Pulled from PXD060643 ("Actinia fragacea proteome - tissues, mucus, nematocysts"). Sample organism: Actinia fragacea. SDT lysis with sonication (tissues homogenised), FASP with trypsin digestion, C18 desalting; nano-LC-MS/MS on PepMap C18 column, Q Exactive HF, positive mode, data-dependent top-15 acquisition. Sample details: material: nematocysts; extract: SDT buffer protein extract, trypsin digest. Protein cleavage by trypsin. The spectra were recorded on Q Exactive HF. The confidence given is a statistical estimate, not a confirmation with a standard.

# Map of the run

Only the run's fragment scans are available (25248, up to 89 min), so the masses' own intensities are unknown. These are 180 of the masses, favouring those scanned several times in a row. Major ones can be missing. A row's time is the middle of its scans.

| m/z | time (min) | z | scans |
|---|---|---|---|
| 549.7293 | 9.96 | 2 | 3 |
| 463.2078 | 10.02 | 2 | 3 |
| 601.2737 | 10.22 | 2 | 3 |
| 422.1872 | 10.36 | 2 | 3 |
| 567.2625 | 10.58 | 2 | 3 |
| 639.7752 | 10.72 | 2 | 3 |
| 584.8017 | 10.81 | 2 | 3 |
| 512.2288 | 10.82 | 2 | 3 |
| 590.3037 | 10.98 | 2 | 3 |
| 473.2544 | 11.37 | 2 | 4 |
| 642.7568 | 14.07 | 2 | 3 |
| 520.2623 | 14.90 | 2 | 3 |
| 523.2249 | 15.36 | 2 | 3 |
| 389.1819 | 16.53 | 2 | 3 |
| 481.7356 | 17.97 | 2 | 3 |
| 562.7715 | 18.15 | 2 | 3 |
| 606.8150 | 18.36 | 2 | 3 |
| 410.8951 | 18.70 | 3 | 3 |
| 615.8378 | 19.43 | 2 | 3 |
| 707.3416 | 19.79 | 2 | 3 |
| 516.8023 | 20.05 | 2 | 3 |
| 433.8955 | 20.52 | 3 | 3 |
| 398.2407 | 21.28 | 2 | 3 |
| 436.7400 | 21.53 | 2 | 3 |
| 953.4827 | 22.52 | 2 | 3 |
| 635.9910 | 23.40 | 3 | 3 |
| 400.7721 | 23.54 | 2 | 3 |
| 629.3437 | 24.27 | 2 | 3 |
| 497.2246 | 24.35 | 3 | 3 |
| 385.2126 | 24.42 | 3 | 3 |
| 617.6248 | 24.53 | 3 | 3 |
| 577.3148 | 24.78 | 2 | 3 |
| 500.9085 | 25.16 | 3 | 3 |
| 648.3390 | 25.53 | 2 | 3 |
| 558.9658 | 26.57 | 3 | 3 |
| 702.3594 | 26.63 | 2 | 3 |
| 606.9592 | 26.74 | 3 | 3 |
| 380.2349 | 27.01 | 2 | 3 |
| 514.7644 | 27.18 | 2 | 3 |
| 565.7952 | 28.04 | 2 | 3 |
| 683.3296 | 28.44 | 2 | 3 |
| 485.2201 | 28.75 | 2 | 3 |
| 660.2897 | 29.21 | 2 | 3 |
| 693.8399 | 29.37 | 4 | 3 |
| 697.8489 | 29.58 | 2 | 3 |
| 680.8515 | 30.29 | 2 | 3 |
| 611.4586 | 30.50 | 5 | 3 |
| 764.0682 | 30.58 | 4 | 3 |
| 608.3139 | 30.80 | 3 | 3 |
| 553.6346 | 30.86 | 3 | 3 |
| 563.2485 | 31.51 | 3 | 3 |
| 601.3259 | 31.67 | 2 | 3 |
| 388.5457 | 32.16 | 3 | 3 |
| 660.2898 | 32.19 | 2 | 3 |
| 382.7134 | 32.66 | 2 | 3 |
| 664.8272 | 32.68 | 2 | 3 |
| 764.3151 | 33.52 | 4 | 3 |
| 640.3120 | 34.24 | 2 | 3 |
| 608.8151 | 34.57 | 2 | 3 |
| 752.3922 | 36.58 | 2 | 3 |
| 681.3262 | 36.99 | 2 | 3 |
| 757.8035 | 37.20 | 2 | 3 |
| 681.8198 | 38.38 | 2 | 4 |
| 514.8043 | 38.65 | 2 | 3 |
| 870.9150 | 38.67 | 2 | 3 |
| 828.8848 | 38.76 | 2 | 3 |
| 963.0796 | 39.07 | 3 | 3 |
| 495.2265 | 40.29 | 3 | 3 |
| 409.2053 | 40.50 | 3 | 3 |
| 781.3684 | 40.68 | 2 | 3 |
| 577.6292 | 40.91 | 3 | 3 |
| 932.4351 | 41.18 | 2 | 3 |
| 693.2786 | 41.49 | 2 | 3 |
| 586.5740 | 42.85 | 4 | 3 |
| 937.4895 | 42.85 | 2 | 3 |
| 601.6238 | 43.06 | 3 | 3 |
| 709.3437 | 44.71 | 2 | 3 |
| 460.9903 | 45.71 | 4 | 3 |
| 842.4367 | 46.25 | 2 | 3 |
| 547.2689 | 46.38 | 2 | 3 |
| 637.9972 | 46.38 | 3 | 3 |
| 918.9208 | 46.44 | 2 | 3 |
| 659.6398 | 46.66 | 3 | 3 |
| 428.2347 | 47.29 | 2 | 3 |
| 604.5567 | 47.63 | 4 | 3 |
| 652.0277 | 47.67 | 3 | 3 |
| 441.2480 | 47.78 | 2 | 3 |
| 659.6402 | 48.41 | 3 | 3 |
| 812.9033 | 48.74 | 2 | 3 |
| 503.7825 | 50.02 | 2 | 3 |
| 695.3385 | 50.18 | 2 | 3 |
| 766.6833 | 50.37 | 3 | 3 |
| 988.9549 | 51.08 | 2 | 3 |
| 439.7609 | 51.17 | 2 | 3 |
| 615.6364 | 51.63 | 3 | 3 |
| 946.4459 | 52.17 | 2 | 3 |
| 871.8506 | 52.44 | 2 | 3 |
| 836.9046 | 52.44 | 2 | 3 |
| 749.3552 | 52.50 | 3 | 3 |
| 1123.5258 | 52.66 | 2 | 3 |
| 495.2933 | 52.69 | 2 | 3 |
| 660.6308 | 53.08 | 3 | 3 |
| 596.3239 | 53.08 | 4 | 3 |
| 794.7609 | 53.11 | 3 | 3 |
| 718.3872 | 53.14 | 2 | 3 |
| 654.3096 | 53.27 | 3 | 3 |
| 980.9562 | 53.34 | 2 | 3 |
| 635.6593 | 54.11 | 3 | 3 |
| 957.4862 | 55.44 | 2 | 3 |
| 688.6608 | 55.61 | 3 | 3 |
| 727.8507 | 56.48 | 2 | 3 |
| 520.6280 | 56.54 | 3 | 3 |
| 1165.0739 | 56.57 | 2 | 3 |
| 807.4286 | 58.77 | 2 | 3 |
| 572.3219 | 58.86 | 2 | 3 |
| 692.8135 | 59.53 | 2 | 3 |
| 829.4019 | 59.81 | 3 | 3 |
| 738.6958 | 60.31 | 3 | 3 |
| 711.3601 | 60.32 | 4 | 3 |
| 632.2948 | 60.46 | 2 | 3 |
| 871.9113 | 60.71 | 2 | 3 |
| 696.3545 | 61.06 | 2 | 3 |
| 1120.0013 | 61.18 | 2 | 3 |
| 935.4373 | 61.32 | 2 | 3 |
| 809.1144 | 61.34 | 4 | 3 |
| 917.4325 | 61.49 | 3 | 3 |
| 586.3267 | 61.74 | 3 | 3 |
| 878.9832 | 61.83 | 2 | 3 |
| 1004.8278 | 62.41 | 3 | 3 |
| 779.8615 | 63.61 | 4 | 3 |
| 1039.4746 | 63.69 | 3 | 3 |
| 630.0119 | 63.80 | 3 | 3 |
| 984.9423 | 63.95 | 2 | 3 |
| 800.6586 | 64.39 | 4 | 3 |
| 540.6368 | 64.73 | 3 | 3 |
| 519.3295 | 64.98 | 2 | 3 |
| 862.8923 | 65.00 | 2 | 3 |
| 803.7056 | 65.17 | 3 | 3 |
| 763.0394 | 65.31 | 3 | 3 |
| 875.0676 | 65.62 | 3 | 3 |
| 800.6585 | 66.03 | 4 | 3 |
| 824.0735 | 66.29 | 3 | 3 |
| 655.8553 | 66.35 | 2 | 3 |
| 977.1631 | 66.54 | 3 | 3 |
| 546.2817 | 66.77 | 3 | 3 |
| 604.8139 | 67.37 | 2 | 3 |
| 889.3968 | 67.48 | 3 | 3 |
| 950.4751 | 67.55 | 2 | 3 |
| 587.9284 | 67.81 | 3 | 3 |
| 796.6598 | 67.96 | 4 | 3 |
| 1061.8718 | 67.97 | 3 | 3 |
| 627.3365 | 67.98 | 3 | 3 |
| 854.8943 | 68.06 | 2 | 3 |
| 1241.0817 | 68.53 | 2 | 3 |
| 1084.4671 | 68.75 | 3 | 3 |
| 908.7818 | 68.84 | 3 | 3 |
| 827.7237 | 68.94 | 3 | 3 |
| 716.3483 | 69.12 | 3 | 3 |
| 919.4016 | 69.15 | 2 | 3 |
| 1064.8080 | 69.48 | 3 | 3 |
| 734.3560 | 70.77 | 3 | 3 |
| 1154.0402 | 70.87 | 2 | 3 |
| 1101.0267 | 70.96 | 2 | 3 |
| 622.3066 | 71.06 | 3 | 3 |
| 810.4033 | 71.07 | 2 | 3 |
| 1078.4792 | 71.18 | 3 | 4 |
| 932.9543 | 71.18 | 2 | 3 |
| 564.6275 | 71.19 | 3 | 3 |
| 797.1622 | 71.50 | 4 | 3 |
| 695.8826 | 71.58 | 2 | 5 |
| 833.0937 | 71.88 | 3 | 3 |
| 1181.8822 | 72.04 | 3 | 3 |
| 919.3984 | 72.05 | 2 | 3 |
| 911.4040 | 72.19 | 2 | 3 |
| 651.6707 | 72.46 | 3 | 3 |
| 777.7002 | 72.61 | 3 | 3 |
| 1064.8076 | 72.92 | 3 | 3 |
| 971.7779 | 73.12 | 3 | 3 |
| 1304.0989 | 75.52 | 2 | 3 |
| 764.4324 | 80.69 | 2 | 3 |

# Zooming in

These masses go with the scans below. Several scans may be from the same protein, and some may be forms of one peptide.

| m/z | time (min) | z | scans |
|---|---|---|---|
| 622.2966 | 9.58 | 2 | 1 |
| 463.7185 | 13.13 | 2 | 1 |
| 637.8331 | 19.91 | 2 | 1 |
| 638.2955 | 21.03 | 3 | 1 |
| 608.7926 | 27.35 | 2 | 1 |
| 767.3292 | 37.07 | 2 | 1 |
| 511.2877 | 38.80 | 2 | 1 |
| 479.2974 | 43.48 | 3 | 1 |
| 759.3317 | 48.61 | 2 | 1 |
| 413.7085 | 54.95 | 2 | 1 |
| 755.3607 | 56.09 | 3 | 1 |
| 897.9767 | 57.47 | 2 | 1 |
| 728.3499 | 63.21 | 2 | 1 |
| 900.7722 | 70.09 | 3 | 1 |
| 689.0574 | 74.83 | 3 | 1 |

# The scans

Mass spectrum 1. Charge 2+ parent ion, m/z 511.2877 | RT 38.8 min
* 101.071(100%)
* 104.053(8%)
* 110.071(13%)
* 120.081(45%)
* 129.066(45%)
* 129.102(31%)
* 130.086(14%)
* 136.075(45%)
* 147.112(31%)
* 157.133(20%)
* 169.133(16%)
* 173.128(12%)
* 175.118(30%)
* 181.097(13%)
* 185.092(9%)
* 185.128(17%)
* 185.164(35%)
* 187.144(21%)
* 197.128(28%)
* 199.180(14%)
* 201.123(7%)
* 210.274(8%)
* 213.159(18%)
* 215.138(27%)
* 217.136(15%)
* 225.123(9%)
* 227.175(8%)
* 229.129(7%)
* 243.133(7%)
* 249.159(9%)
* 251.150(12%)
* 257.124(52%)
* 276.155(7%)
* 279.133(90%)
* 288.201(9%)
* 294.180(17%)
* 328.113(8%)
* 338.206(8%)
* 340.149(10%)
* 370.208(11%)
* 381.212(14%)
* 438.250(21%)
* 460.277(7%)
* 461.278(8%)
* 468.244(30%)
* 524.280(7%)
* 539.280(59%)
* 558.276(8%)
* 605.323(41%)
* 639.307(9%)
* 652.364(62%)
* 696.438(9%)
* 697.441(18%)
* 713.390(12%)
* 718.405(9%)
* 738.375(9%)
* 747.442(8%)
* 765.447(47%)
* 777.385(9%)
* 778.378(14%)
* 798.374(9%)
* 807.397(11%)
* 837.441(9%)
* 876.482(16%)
Likeliest peptide: GAQLLASSFK (confidence 99%)
Fragment assignments: a2 101.07; y6 652.36; y5 539.28; b3 257.12; y7 765.45; b2 129.07; imm(F) 120.08; y1 147.11; y1-H2O 129.10; y4 468.24; y8-H2O++ 438.25; LA-CO internal 157.13; y2 294.18; LA internal 185.13; y8-NH3 876.48; y1-NH3 130.09; LL-CO internal 199.18; y3 381.21; b4 370.21; LL internal 227.18; y7-H2O 747.44; a3 229.13

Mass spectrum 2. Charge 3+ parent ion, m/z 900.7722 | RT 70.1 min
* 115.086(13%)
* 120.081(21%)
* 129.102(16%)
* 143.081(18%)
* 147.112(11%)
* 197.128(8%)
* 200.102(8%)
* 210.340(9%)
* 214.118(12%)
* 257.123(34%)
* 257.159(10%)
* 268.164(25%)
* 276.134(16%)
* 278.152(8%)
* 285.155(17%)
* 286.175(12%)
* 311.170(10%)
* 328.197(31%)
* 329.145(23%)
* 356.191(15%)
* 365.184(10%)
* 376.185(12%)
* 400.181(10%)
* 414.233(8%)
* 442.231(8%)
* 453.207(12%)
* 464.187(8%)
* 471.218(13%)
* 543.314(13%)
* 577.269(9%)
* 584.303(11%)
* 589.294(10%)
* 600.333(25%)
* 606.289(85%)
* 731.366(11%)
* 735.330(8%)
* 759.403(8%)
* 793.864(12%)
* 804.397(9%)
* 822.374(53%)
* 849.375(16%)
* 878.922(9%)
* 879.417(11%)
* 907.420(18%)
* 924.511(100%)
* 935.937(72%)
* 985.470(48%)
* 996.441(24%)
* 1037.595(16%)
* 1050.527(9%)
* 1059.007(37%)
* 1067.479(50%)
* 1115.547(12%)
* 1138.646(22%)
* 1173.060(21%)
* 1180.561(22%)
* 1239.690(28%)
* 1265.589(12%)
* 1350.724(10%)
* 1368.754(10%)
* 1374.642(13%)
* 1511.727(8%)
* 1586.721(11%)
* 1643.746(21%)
Likeliest peptide: AAGGVDLFVGGIGPDGHIAFNEPGSSMK (confidence 99%)
Fragment assignments: y6 606.29; y19++ 935.94; y16++ 822.37; y10 1067.48; y20++ 985.47; y21++ 1059.01; b4 257.12; a5 328.20; IGP internal 268.16; y9 996.44; GGVD internal 329.15; y11 1180.56; y23++ 1173.06; y16 1643.75; imm(F) 120.08; b2 143.08; y18++ 907.42; AGGV internal 285.16; y8 849.38; y1-H2O 129.10; b5 356.19; y13 1374.64; b6 471.22; a2 115.09; y15++ 793.86; DLF internal 376.19; y22++ 1115.55; GGV internal 214.12; b6-H2O 453.21; y17++ isotope 879.42; y1 147.11; b8 731.37; b7 584.30; y15 1586.72; y3 365.18; y17++ 878.92; y2 278.15; y7 735.33; b3 200.10
Another precursor seems to contribute: VSVFQTTLPNIGPGELK (2+), giving b3 286.18; y5 543.31; y6 600.33; y9 924.51; y10 1037.60; y11 1138.65; y12 1239.69

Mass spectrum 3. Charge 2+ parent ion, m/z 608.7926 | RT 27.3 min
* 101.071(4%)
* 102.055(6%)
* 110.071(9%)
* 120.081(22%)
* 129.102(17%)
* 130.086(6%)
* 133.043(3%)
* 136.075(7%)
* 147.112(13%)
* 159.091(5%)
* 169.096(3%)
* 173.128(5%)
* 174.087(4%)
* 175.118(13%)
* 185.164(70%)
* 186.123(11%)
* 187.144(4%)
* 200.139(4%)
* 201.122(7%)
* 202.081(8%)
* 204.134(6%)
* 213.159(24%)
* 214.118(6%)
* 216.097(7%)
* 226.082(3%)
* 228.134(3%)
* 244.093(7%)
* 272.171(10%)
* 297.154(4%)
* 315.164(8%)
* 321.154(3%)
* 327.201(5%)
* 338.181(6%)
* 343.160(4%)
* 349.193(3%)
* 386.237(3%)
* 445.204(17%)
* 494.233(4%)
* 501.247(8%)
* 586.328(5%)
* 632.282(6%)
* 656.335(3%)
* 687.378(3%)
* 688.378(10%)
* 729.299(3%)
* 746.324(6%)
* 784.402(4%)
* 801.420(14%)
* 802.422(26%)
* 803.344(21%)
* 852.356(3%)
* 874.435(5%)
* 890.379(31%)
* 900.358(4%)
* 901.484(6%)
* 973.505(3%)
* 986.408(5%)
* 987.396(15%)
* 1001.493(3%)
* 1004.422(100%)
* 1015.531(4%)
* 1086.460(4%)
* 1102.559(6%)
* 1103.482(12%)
Likeliest peptide: IVNSGNMYYR (confidence 99%)
Fragment assignments: y8 1004.42; a2 185.16; y7 890.38; b2 213.16; y6 803.34; y8-NH3 987.40; y1 175.12; y9 1103.48; VN-CO internal 186.12; y3 501.25; NS internal 202.08; imm(Y) 136.08; y5 746.32; y4 632.28; VN internal 214.12; y2 338.18; b3 327.20; y8-H2O 986.41; y9-NH3 1086.46; NS-CO internal 174.09; y2-NH3 321.15; y5-NH3 729.30

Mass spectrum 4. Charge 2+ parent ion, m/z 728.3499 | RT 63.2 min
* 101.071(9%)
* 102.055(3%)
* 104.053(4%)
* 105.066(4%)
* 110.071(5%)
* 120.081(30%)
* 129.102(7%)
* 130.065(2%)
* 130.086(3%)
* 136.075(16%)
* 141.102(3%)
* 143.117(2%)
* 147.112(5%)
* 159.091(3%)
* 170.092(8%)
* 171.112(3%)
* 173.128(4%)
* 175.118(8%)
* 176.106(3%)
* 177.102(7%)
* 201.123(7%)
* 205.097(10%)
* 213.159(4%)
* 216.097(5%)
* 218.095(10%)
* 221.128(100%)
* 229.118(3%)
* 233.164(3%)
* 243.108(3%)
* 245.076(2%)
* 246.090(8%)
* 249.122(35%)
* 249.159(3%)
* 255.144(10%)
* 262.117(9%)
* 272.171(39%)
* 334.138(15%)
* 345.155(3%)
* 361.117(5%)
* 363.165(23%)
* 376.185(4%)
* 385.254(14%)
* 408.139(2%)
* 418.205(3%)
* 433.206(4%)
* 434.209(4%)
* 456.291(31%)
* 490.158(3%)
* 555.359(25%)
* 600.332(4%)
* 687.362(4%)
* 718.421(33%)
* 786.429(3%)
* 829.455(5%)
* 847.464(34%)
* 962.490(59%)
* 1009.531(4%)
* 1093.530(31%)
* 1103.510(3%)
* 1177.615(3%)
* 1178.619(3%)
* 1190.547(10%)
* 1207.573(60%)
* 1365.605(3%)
Likeliest peptide: no confident match

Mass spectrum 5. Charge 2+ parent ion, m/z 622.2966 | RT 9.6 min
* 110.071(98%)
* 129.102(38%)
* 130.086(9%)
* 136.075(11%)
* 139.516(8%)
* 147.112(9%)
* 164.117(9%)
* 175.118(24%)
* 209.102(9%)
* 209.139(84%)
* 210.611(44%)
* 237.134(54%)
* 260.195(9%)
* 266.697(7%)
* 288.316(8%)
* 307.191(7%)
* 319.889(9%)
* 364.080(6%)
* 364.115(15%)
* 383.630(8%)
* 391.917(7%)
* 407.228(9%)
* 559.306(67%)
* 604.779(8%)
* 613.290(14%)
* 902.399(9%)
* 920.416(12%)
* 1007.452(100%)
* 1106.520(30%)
Likeliest peptide: HVSTQQC(cam)LDR (confidence 85%) / anything else (confidence 15%)
Fragment assignments: y8 1007.45; imm(H) 110.07; a2 209.14; b2 237.13; y9 1106.52; y1 175.12; parent-H2O++ 613.29; y7 920.42; y7-H2O 902.40

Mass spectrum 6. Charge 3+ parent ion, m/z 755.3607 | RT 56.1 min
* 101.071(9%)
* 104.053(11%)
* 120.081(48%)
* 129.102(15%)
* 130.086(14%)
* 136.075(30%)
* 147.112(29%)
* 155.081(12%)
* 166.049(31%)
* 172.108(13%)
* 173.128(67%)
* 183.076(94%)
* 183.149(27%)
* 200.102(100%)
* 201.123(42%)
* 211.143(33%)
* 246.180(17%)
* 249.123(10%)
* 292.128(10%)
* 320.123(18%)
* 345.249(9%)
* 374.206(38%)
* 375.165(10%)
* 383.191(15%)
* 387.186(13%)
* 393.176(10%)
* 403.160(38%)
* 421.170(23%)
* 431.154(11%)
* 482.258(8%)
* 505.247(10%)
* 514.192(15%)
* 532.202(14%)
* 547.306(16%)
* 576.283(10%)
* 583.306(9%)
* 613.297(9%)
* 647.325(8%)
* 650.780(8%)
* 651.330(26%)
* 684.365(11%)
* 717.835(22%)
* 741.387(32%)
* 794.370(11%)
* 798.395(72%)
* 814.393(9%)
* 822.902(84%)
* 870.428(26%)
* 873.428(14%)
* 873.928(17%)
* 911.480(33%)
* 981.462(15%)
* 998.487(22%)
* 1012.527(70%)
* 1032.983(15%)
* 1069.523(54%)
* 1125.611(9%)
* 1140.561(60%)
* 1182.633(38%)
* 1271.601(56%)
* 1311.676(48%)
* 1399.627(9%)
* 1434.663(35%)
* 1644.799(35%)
Likeliest peptide: no confident match

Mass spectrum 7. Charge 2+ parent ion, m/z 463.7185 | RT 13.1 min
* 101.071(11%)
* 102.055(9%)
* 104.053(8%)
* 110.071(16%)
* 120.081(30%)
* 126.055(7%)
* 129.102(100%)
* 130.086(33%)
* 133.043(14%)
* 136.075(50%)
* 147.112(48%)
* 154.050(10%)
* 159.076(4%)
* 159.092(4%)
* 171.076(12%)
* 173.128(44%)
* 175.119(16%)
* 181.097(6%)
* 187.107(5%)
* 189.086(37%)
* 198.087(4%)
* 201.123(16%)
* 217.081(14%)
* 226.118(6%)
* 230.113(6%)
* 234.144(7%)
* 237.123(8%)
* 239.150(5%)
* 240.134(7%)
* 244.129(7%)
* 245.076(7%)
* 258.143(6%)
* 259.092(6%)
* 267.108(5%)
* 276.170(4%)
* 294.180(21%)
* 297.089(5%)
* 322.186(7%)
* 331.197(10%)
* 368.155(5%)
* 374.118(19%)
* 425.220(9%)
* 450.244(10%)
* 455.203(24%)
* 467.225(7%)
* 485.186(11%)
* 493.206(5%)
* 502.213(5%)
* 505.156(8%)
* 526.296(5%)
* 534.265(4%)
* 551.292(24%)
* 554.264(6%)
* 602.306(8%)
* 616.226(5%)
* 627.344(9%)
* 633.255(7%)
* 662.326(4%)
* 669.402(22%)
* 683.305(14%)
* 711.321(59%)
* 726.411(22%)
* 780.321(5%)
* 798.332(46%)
Likeliest peptide: KDEEMFK (confidence 99%)
Fragment assignments: y1-H2O 129.10; y1 147.11; y6 798.33; y1-NH3 130.09; imm(F) 120.08; parent-NH3++ 455.20; y2 294.18; DEE internal 374.12; y5 683.31; b4-NH3 485.19; y3 425.22; imm(E) 102.06; imm(M) 104.05; DEEM internal 505.16; b5 633.26; b2 244.13; y4 554.26; b2-H2O 226.12; b5-NH3 616.23; b4 502.21; b6 780.32; y2-H2O 276.17

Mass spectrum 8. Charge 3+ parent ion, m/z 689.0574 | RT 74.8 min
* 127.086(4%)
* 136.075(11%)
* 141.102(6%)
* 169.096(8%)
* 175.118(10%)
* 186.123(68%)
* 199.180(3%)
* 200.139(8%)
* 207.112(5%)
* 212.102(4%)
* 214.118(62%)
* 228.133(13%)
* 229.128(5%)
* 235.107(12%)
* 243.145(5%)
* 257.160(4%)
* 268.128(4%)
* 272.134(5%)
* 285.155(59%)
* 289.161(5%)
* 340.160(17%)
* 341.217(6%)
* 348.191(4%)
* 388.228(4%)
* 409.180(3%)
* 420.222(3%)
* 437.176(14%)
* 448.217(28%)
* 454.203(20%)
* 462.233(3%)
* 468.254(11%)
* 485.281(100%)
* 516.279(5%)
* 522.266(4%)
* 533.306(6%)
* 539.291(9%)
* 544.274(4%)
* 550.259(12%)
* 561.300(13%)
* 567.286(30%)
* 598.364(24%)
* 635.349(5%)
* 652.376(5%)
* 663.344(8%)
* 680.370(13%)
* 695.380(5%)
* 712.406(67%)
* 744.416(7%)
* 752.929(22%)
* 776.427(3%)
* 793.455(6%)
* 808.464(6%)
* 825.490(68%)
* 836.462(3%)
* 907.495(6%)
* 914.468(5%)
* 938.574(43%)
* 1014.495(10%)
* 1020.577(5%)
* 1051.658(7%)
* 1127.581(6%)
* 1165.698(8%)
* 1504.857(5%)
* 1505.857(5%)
Likeliest peptide: NVAYLPGGQNLLLNLPVNR (confidence 99%)
Fragment assignments: y4 485.28; a2 186.12; y7 825.49; y6 712.41; b2 214.12; b3 285.16; y8 938.57; PGGQNL internal 567.29; b4 448.22; y5 598.36; y14++ 752.93; PGGQN internal 454.20; PGGQ internal 340.16; b5 561.30; NL internal 228.13; AY internal 235.11; y4-NH3 468.25; imm(Y) 136.08; y1 175.12; b10 1014.50; NL-CO internal 200.14; y10 1165.70; y9 1051.66; y14-NH3++ 744.42; y7-NH3 808.46; b11 1127.58; NLL internal 341.22; a5 533.31; y6-NH3 695.38; y2-NH3 272.13; AY-CO internal 207.11; y4++ 243.15; y2 289.16; y14 isotope 1505.86; y14 1504.86; y3 388.23; y6-NH3++ 348.19; a3 257.16; b5-NH3 544.27; PGG internal 212.10; b3-NH3 268.13; a4 420.22

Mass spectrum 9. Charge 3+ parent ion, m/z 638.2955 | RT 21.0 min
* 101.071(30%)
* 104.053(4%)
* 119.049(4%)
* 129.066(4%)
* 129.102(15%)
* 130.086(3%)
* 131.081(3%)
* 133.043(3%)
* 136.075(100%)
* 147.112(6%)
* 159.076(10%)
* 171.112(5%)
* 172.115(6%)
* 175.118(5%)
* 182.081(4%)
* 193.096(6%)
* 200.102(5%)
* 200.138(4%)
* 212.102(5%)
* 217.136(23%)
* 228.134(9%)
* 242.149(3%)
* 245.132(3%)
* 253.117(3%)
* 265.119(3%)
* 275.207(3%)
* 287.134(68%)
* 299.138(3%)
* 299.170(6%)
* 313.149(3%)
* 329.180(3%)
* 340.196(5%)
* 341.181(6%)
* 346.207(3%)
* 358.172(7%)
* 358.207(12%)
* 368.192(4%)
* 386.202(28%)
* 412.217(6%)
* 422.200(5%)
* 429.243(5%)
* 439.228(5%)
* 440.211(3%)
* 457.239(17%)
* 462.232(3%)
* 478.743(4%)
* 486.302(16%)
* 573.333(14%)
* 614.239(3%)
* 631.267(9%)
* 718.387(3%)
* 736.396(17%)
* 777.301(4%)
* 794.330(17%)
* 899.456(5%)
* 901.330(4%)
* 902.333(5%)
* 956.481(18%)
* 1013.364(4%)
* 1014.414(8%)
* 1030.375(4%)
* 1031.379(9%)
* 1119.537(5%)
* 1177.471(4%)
Likeliest peptide: KEDNSGYYGYYSPNKK (confidence 99%)
Fragment assignments: imm(Y) 136.08; y8 956.48; b7 794.33; y6 736.40; y4 486.30; y1-H2O 129.10; y5 573.33; b6 631.27; b9 1014.41; y1 147.11; y9 1119.54; y7 899.46; PNK internal 340.20; b10 1177.47; b7-NH3 777.30; y8++ 478.74; y2 275.21; b6-NH3 614.24; y1-NH3 130.09; y6-H2O 718.39

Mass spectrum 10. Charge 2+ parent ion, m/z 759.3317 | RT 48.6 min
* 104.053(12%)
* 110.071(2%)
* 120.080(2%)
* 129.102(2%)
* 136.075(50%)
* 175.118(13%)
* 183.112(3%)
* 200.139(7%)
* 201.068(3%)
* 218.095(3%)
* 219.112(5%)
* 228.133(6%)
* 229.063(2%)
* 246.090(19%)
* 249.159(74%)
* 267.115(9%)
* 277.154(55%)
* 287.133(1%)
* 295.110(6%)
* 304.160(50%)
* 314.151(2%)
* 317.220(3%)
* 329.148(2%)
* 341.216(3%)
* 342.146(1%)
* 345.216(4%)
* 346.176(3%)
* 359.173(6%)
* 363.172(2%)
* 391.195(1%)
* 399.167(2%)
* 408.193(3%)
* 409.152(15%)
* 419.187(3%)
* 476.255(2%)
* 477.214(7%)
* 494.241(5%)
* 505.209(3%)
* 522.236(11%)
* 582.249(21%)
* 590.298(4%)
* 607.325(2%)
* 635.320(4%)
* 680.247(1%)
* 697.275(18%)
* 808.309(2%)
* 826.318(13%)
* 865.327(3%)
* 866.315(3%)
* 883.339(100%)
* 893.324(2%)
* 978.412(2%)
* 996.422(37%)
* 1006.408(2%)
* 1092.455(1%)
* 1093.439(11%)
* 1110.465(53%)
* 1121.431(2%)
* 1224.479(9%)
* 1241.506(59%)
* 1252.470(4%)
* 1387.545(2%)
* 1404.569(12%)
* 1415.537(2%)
Likeliest peptide: IYMNLGEDYDER (confidence 99%)
Fragment assignments: y7 883.34; a2 249.16; y10 1241.51; b2 277.15; y9 1110.47; imm(Y) 136.08; y2 304.16; y8 996.42; y4 582.25; MN internal 246.09; y5 697.28; YMN internal 409.15; y1 175.12; y6 826.32; imm(M) 104.05; y11 1404.57; b4 522.24; y9-NH3 1093.44; y10-NH3 1224.48; YM-CO internal 267.12; NL-CO internal 200.14; MNL internal 359.17; YM internal 295.11; NL internal 228.13; a4 494.24; b5 635.32; y3 419.19; b3 408.19; y7-H2O 865.33; MN-CO internal 218.10; y7-NH3 866.32; b4-NH3 505.21; y11-NH3 1387.55; a5 607.33; y6-H2O 808.31; y8-H2O 978.41; y9-H2O 1092.46; y2-NH3 287.13; y5-NH3 680.25

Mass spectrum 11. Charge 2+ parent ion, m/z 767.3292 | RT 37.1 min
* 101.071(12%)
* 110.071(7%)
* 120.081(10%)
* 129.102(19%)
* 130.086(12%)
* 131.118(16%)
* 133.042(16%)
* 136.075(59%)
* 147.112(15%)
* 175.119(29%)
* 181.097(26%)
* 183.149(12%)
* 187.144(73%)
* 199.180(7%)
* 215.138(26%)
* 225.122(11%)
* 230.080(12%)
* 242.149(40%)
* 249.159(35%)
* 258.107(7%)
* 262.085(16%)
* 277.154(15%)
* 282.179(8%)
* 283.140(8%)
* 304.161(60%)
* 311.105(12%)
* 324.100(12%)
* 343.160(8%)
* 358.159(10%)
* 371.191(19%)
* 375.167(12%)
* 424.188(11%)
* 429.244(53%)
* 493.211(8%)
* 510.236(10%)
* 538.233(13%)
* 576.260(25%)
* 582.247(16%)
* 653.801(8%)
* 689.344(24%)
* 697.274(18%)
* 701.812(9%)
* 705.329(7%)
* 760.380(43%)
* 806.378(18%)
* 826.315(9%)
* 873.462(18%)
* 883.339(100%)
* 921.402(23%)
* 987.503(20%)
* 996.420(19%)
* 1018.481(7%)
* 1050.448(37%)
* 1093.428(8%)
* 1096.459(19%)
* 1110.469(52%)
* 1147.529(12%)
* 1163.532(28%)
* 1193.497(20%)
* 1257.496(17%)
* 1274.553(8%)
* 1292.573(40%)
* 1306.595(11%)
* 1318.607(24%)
Relative to scan 10, the neutral mass is about 16.00 Da heavier. Recurring here: scan 10's y1, y2, y4, y5, y6, y7, y8 and y9. Moved by the same mass: that scan's b3 to 424.19, b4 to 538.23, y10 to 1257.50.
Likeliest peptide: IYM(ox)NLGEDYDER (confidence 99%)
Fragment assignments: y7 883.34; y2 304.16; imm(Y) 136.08; y9 1110.47; a2 249.16; y1 175.12; y10-CH4SO 1193.50; y8 996.42; y5 697.27; y10 1257.50; y4 582.25; b2 277.15; b4 538.23; M(ox)NL internal 375.17; b3 424.19; a4 510.24; y6 826.32; y9-NH3 1093.43
Another precursor seems to contribute: TLGNC(cam)NLALNDAEK (2+), giving y1 147.11; b2 215.14; y5 576.26; y6 689.34; y7 760.38; y8 873.46; y9 987.50; y10 1147.53; y12 1318.61

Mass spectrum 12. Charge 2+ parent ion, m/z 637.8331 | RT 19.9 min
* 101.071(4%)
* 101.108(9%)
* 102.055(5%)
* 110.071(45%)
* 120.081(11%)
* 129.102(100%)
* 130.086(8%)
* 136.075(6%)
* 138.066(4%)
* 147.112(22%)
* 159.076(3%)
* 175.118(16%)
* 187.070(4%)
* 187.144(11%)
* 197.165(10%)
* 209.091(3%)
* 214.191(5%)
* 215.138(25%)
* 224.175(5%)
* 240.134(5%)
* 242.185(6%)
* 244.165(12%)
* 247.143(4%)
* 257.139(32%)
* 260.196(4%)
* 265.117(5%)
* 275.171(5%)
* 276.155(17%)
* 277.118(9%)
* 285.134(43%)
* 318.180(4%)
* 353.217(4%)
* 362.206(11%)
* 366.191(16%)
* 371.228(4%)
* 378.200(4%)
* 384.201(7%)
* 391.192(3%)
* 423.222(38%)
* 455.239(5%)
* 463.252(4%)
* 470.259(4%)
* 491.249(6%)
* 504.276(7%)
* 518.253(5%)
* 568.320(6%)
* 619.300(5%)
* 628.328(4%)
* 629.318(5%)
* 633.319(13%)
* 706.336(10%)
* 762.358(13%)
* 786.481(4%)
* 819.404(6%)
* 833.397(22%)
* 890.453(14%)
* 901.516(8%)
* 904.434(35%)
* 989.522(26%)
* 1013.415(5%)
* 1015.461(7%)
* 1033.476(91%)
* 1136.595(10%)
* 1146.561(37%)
Likeliest peptide: KIEAAEEISER (confidence 99%)
Fragment assignments: y9 1033.48; y10 1146.56; y8 904.43; y7 833.40; y1 175.12; y6 762.36; y5 633.32; a1 101.11; y9-H2O 1015.46; y4 504.28; b2 242.19; parent-NH3++ 629.32; b2-H2O 224.18; imm(E) 102.06; a2 214.19; b3 371.23; b3-H2O 353.22; y3 391.19

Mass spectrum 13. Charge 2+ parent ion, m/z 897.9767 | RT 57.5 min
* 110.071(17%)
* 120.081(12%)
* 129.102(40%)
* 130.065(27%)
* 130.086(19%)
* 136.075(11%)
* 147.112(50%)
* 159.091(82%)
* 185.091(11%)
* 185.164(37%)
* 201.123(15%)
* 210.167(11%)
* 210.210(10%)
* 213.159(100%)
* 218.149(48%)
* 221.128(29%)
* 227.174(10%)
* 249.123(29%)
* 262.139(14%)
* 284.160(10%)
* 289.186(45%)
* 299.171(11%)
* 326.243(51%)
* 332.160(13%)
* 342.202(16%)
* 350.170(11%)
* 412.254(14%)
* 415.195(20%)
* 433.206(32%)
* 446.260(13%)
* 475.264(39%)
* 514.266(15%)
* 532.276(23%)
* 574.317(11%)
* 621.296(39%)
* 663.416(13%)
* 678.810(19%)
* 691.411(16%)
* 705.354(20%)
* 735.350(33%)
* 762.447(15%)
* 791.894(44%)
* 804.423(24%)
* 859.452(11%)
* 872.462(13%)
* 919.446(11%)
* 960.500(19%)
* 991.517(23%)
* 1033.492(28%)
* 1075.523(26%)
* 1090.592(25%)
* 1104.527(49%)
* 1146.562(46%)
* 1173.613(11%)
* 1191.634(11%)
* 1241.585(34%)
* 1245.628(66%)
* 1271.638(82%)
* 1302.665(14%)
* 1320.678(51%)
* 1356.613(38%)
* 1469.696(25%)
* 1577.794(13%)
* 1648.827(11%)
Likeliest peptide: LVILDHANDVSE(me)WAAK (confidence 80%) / anything else (confidence 20%)
Fragment assignments: b2 213.16; imm(W) 159.09; b12 1320.68; b3 326.24; y1 147.11; y10 1104.53; y2 218.15; y3 289.19; y14++ 791.89; y1-H2O 129.10; y11++ 621.30; y4 475.26; y12 1356.61; a2 185.16; y11 1241.59; y13++ 735.35; y9 1033.49; b10 1090.59; y13 1469.70; y7 804.42; b9 991.52; y6 705.35; y1-NH3 130.09; y12++ 678.81; imm(H) 110.07; b6 691.41; ILD internal 342.20; y2-NH3 201.12; b7 762.45; b12-H2O 1302.67; b14 1577.79; a6 663.42; b15 1648.83; y8 919.45; IL internal 227.17

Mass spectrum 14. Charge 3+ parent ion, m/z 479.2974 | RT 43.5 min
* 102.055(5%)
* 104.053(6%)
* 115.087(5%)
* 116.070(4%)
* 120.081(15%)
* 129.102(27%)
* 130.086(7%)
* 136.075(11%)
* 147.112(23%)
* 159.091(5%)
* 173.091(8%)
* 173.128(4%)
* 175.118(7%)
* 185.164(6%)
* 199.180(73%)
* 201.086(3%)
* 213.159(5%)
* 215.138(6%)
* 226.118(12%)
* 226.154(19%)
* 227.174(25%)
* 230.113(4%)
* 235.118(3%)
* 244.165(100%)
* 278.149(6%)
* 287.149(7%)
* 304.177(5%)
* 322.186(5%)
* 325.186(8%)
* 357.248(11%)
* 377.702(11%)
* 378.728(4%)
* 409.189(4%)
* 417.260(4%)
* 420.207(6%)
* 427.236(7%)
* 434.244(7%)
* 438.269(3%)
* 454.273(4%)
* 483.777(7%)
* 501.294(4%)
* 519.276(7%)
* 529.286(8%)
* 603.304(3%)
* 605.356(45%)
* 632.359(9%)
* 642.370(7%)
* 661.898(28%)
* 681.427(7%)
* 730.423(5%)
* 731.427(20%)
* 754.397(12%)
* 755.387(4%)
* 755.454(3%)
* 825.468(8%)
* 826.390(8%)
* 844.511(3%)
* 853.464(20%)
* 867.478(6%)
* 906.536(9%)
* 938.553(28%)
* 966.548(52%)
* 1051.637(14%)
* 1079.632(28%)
Likeliest peptide: ILFRPQPQVLPK (confidence 99%)
Fragment assignments: y2 244.17; a2 199.18; y10++ 605.36; y11++ 661.90; b9 1079.63; y1-H2O 129.10; b2 227.17; y1 147.11; y2-H2O 226.15; imm(F) 120.08; a9 1051.64; PQ internal 226.12; y3 357.25; y8 906.54; FRPQ internal 529.29; PQV internal 325.19; y1-NH3 130.09; y6 681.43; VL-CO internal 185.16; FR internal 304.18; VL internal 213.16; LFR internal 417.26; b6 755.45; PQVL internal 438.27

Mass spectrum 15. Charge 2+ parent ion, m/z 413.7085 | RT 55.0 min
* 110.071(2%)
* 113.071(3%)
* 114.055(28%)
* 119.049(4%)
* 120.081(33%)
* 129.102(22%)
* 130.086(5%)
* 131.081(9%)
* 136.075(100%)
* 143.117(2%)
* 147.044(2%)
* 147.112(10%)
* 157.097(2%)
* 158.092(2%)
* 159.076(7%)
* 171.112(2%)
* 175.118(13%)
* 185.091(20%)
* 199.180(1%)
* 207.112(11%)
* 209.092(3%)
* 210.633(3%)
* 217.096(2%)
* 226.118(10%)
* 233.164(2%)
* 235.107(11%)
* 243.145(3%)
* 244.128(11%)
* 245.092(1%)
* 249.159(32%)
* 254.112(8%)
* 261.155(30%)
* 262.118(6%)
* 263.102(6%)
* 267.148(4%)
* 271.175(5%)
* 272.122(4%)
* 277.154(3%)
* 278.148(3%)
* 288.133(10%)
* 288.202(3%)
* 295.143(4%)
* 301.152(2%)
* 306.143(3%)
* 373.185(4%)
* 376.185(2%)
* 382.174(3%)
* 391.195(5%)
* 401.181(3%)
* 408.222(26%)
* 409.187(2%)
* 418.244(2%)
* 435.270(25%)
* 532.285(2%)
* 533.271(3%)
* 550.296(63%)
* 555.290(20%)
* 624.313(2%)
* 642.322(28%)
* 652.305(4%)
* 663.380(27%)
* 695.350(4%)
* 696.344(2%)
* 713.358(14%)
Likeliest peptide: (ac)-AASFFNK (confidence 99%)
Fragment assignments: imm(F) 120.08; y2 261.16; b1 114.06; y5 642.32; y3 408.22; y1-H2O 129.10; b2 185.09; y4 555.29; y6 713.36; a3 244.13; ASF-H2O internal 288.13; y1 147.11; b3-H2O 254.11; y3-NH3 391.20; y1-NH3 130.09; y6-H2O 695.35; b3 272.12; SFF internal 382.17; y4++ 278.15; ASF internal 306.14; y2-H2O 243.15; b4-H2O 401.18; FFN internal 409.19; a2 157.10; y5-H2O 624.31

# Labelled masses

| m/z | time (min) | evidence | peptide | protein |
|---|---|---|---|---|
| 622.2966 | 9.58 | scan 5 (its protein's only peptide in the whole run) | HVSTQQC(cam)LDR | Polypeptide N-acetylgalactosaminyltransferase (A0A6P8H5X9) (rests on one peptide) |
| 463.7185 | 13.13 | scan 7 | KDEEMFK | Barrier-to-autointegration factor-like protein (A0A6P8HSL3) |
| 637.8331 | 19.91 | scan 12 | KIEAAEEISER | Prohibitin (A0A6P8HVK6) |
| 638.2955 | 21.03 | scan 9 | KEDNSGYYGYYSPNKK | Uncharacterized protein LOC116287621 (A0A6P8HCB9) |
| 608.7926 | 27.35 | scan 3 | IVNSGNMYYR | Uncharacterized protein LOC116287621 (A0A6P8HCB9) |
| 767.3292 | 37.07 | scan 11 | IYM(ox)NLGEDYDER | Prohibitin (A0A6P8HVK6) |
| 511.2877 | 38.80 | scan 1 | GAQLLASSFK | Prohibitin (A0A6P8HVK6) |
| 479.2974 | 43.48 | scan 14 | ILFRPQPQVLPK | Prohibitin (A0A6P8HVK6) |
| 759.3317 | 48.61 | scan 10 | IYMNLGEDYDER | Prohibitin (A0A6P8HVK6) |
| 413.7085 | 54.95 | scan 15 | (ac)-AASFFNK | Prohibitin (A0A6P8HVK6) |
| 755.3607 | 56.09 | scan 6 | unknown | - |
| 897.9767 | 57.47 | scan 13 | LVILDHANDVSE(me)WAAK (uncertain) | Glucosamine-6-phosphate isomerase (A0A6P8J7L0), if the peptide is right |
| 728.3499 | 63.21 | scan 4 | unknown | - |
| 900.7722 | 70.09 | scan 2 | AAGGVDLFVGGIGPDGHIAFNEPGSSMK | Glucosamine-6-phosphate isomerase (A0A6P8J7L0) |
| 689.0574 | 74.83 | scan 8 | NVAYLPGGQNLLLNLPVNR | Prohibitin (A0A6P8HVK6) |

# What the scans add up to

- Scans 1, 8, 10, 11, 12, 14 and 15: 6 peptides of Prohibitin (LOC116295634, A0A6P8HVK6, Actinia tenebrosa). These scans cover residues 2-8, 94-117, 220-229, 240-250 and 256-274 of its 274 residues.
- Scans 3 and 9: 2 peptides of Uncharacterized protein LOC116287621 (LOC116287621, A0A6P8HCB9, Actinia tenebrosa). These scans cover residues 112-127 and 171-180 of its 192 residues.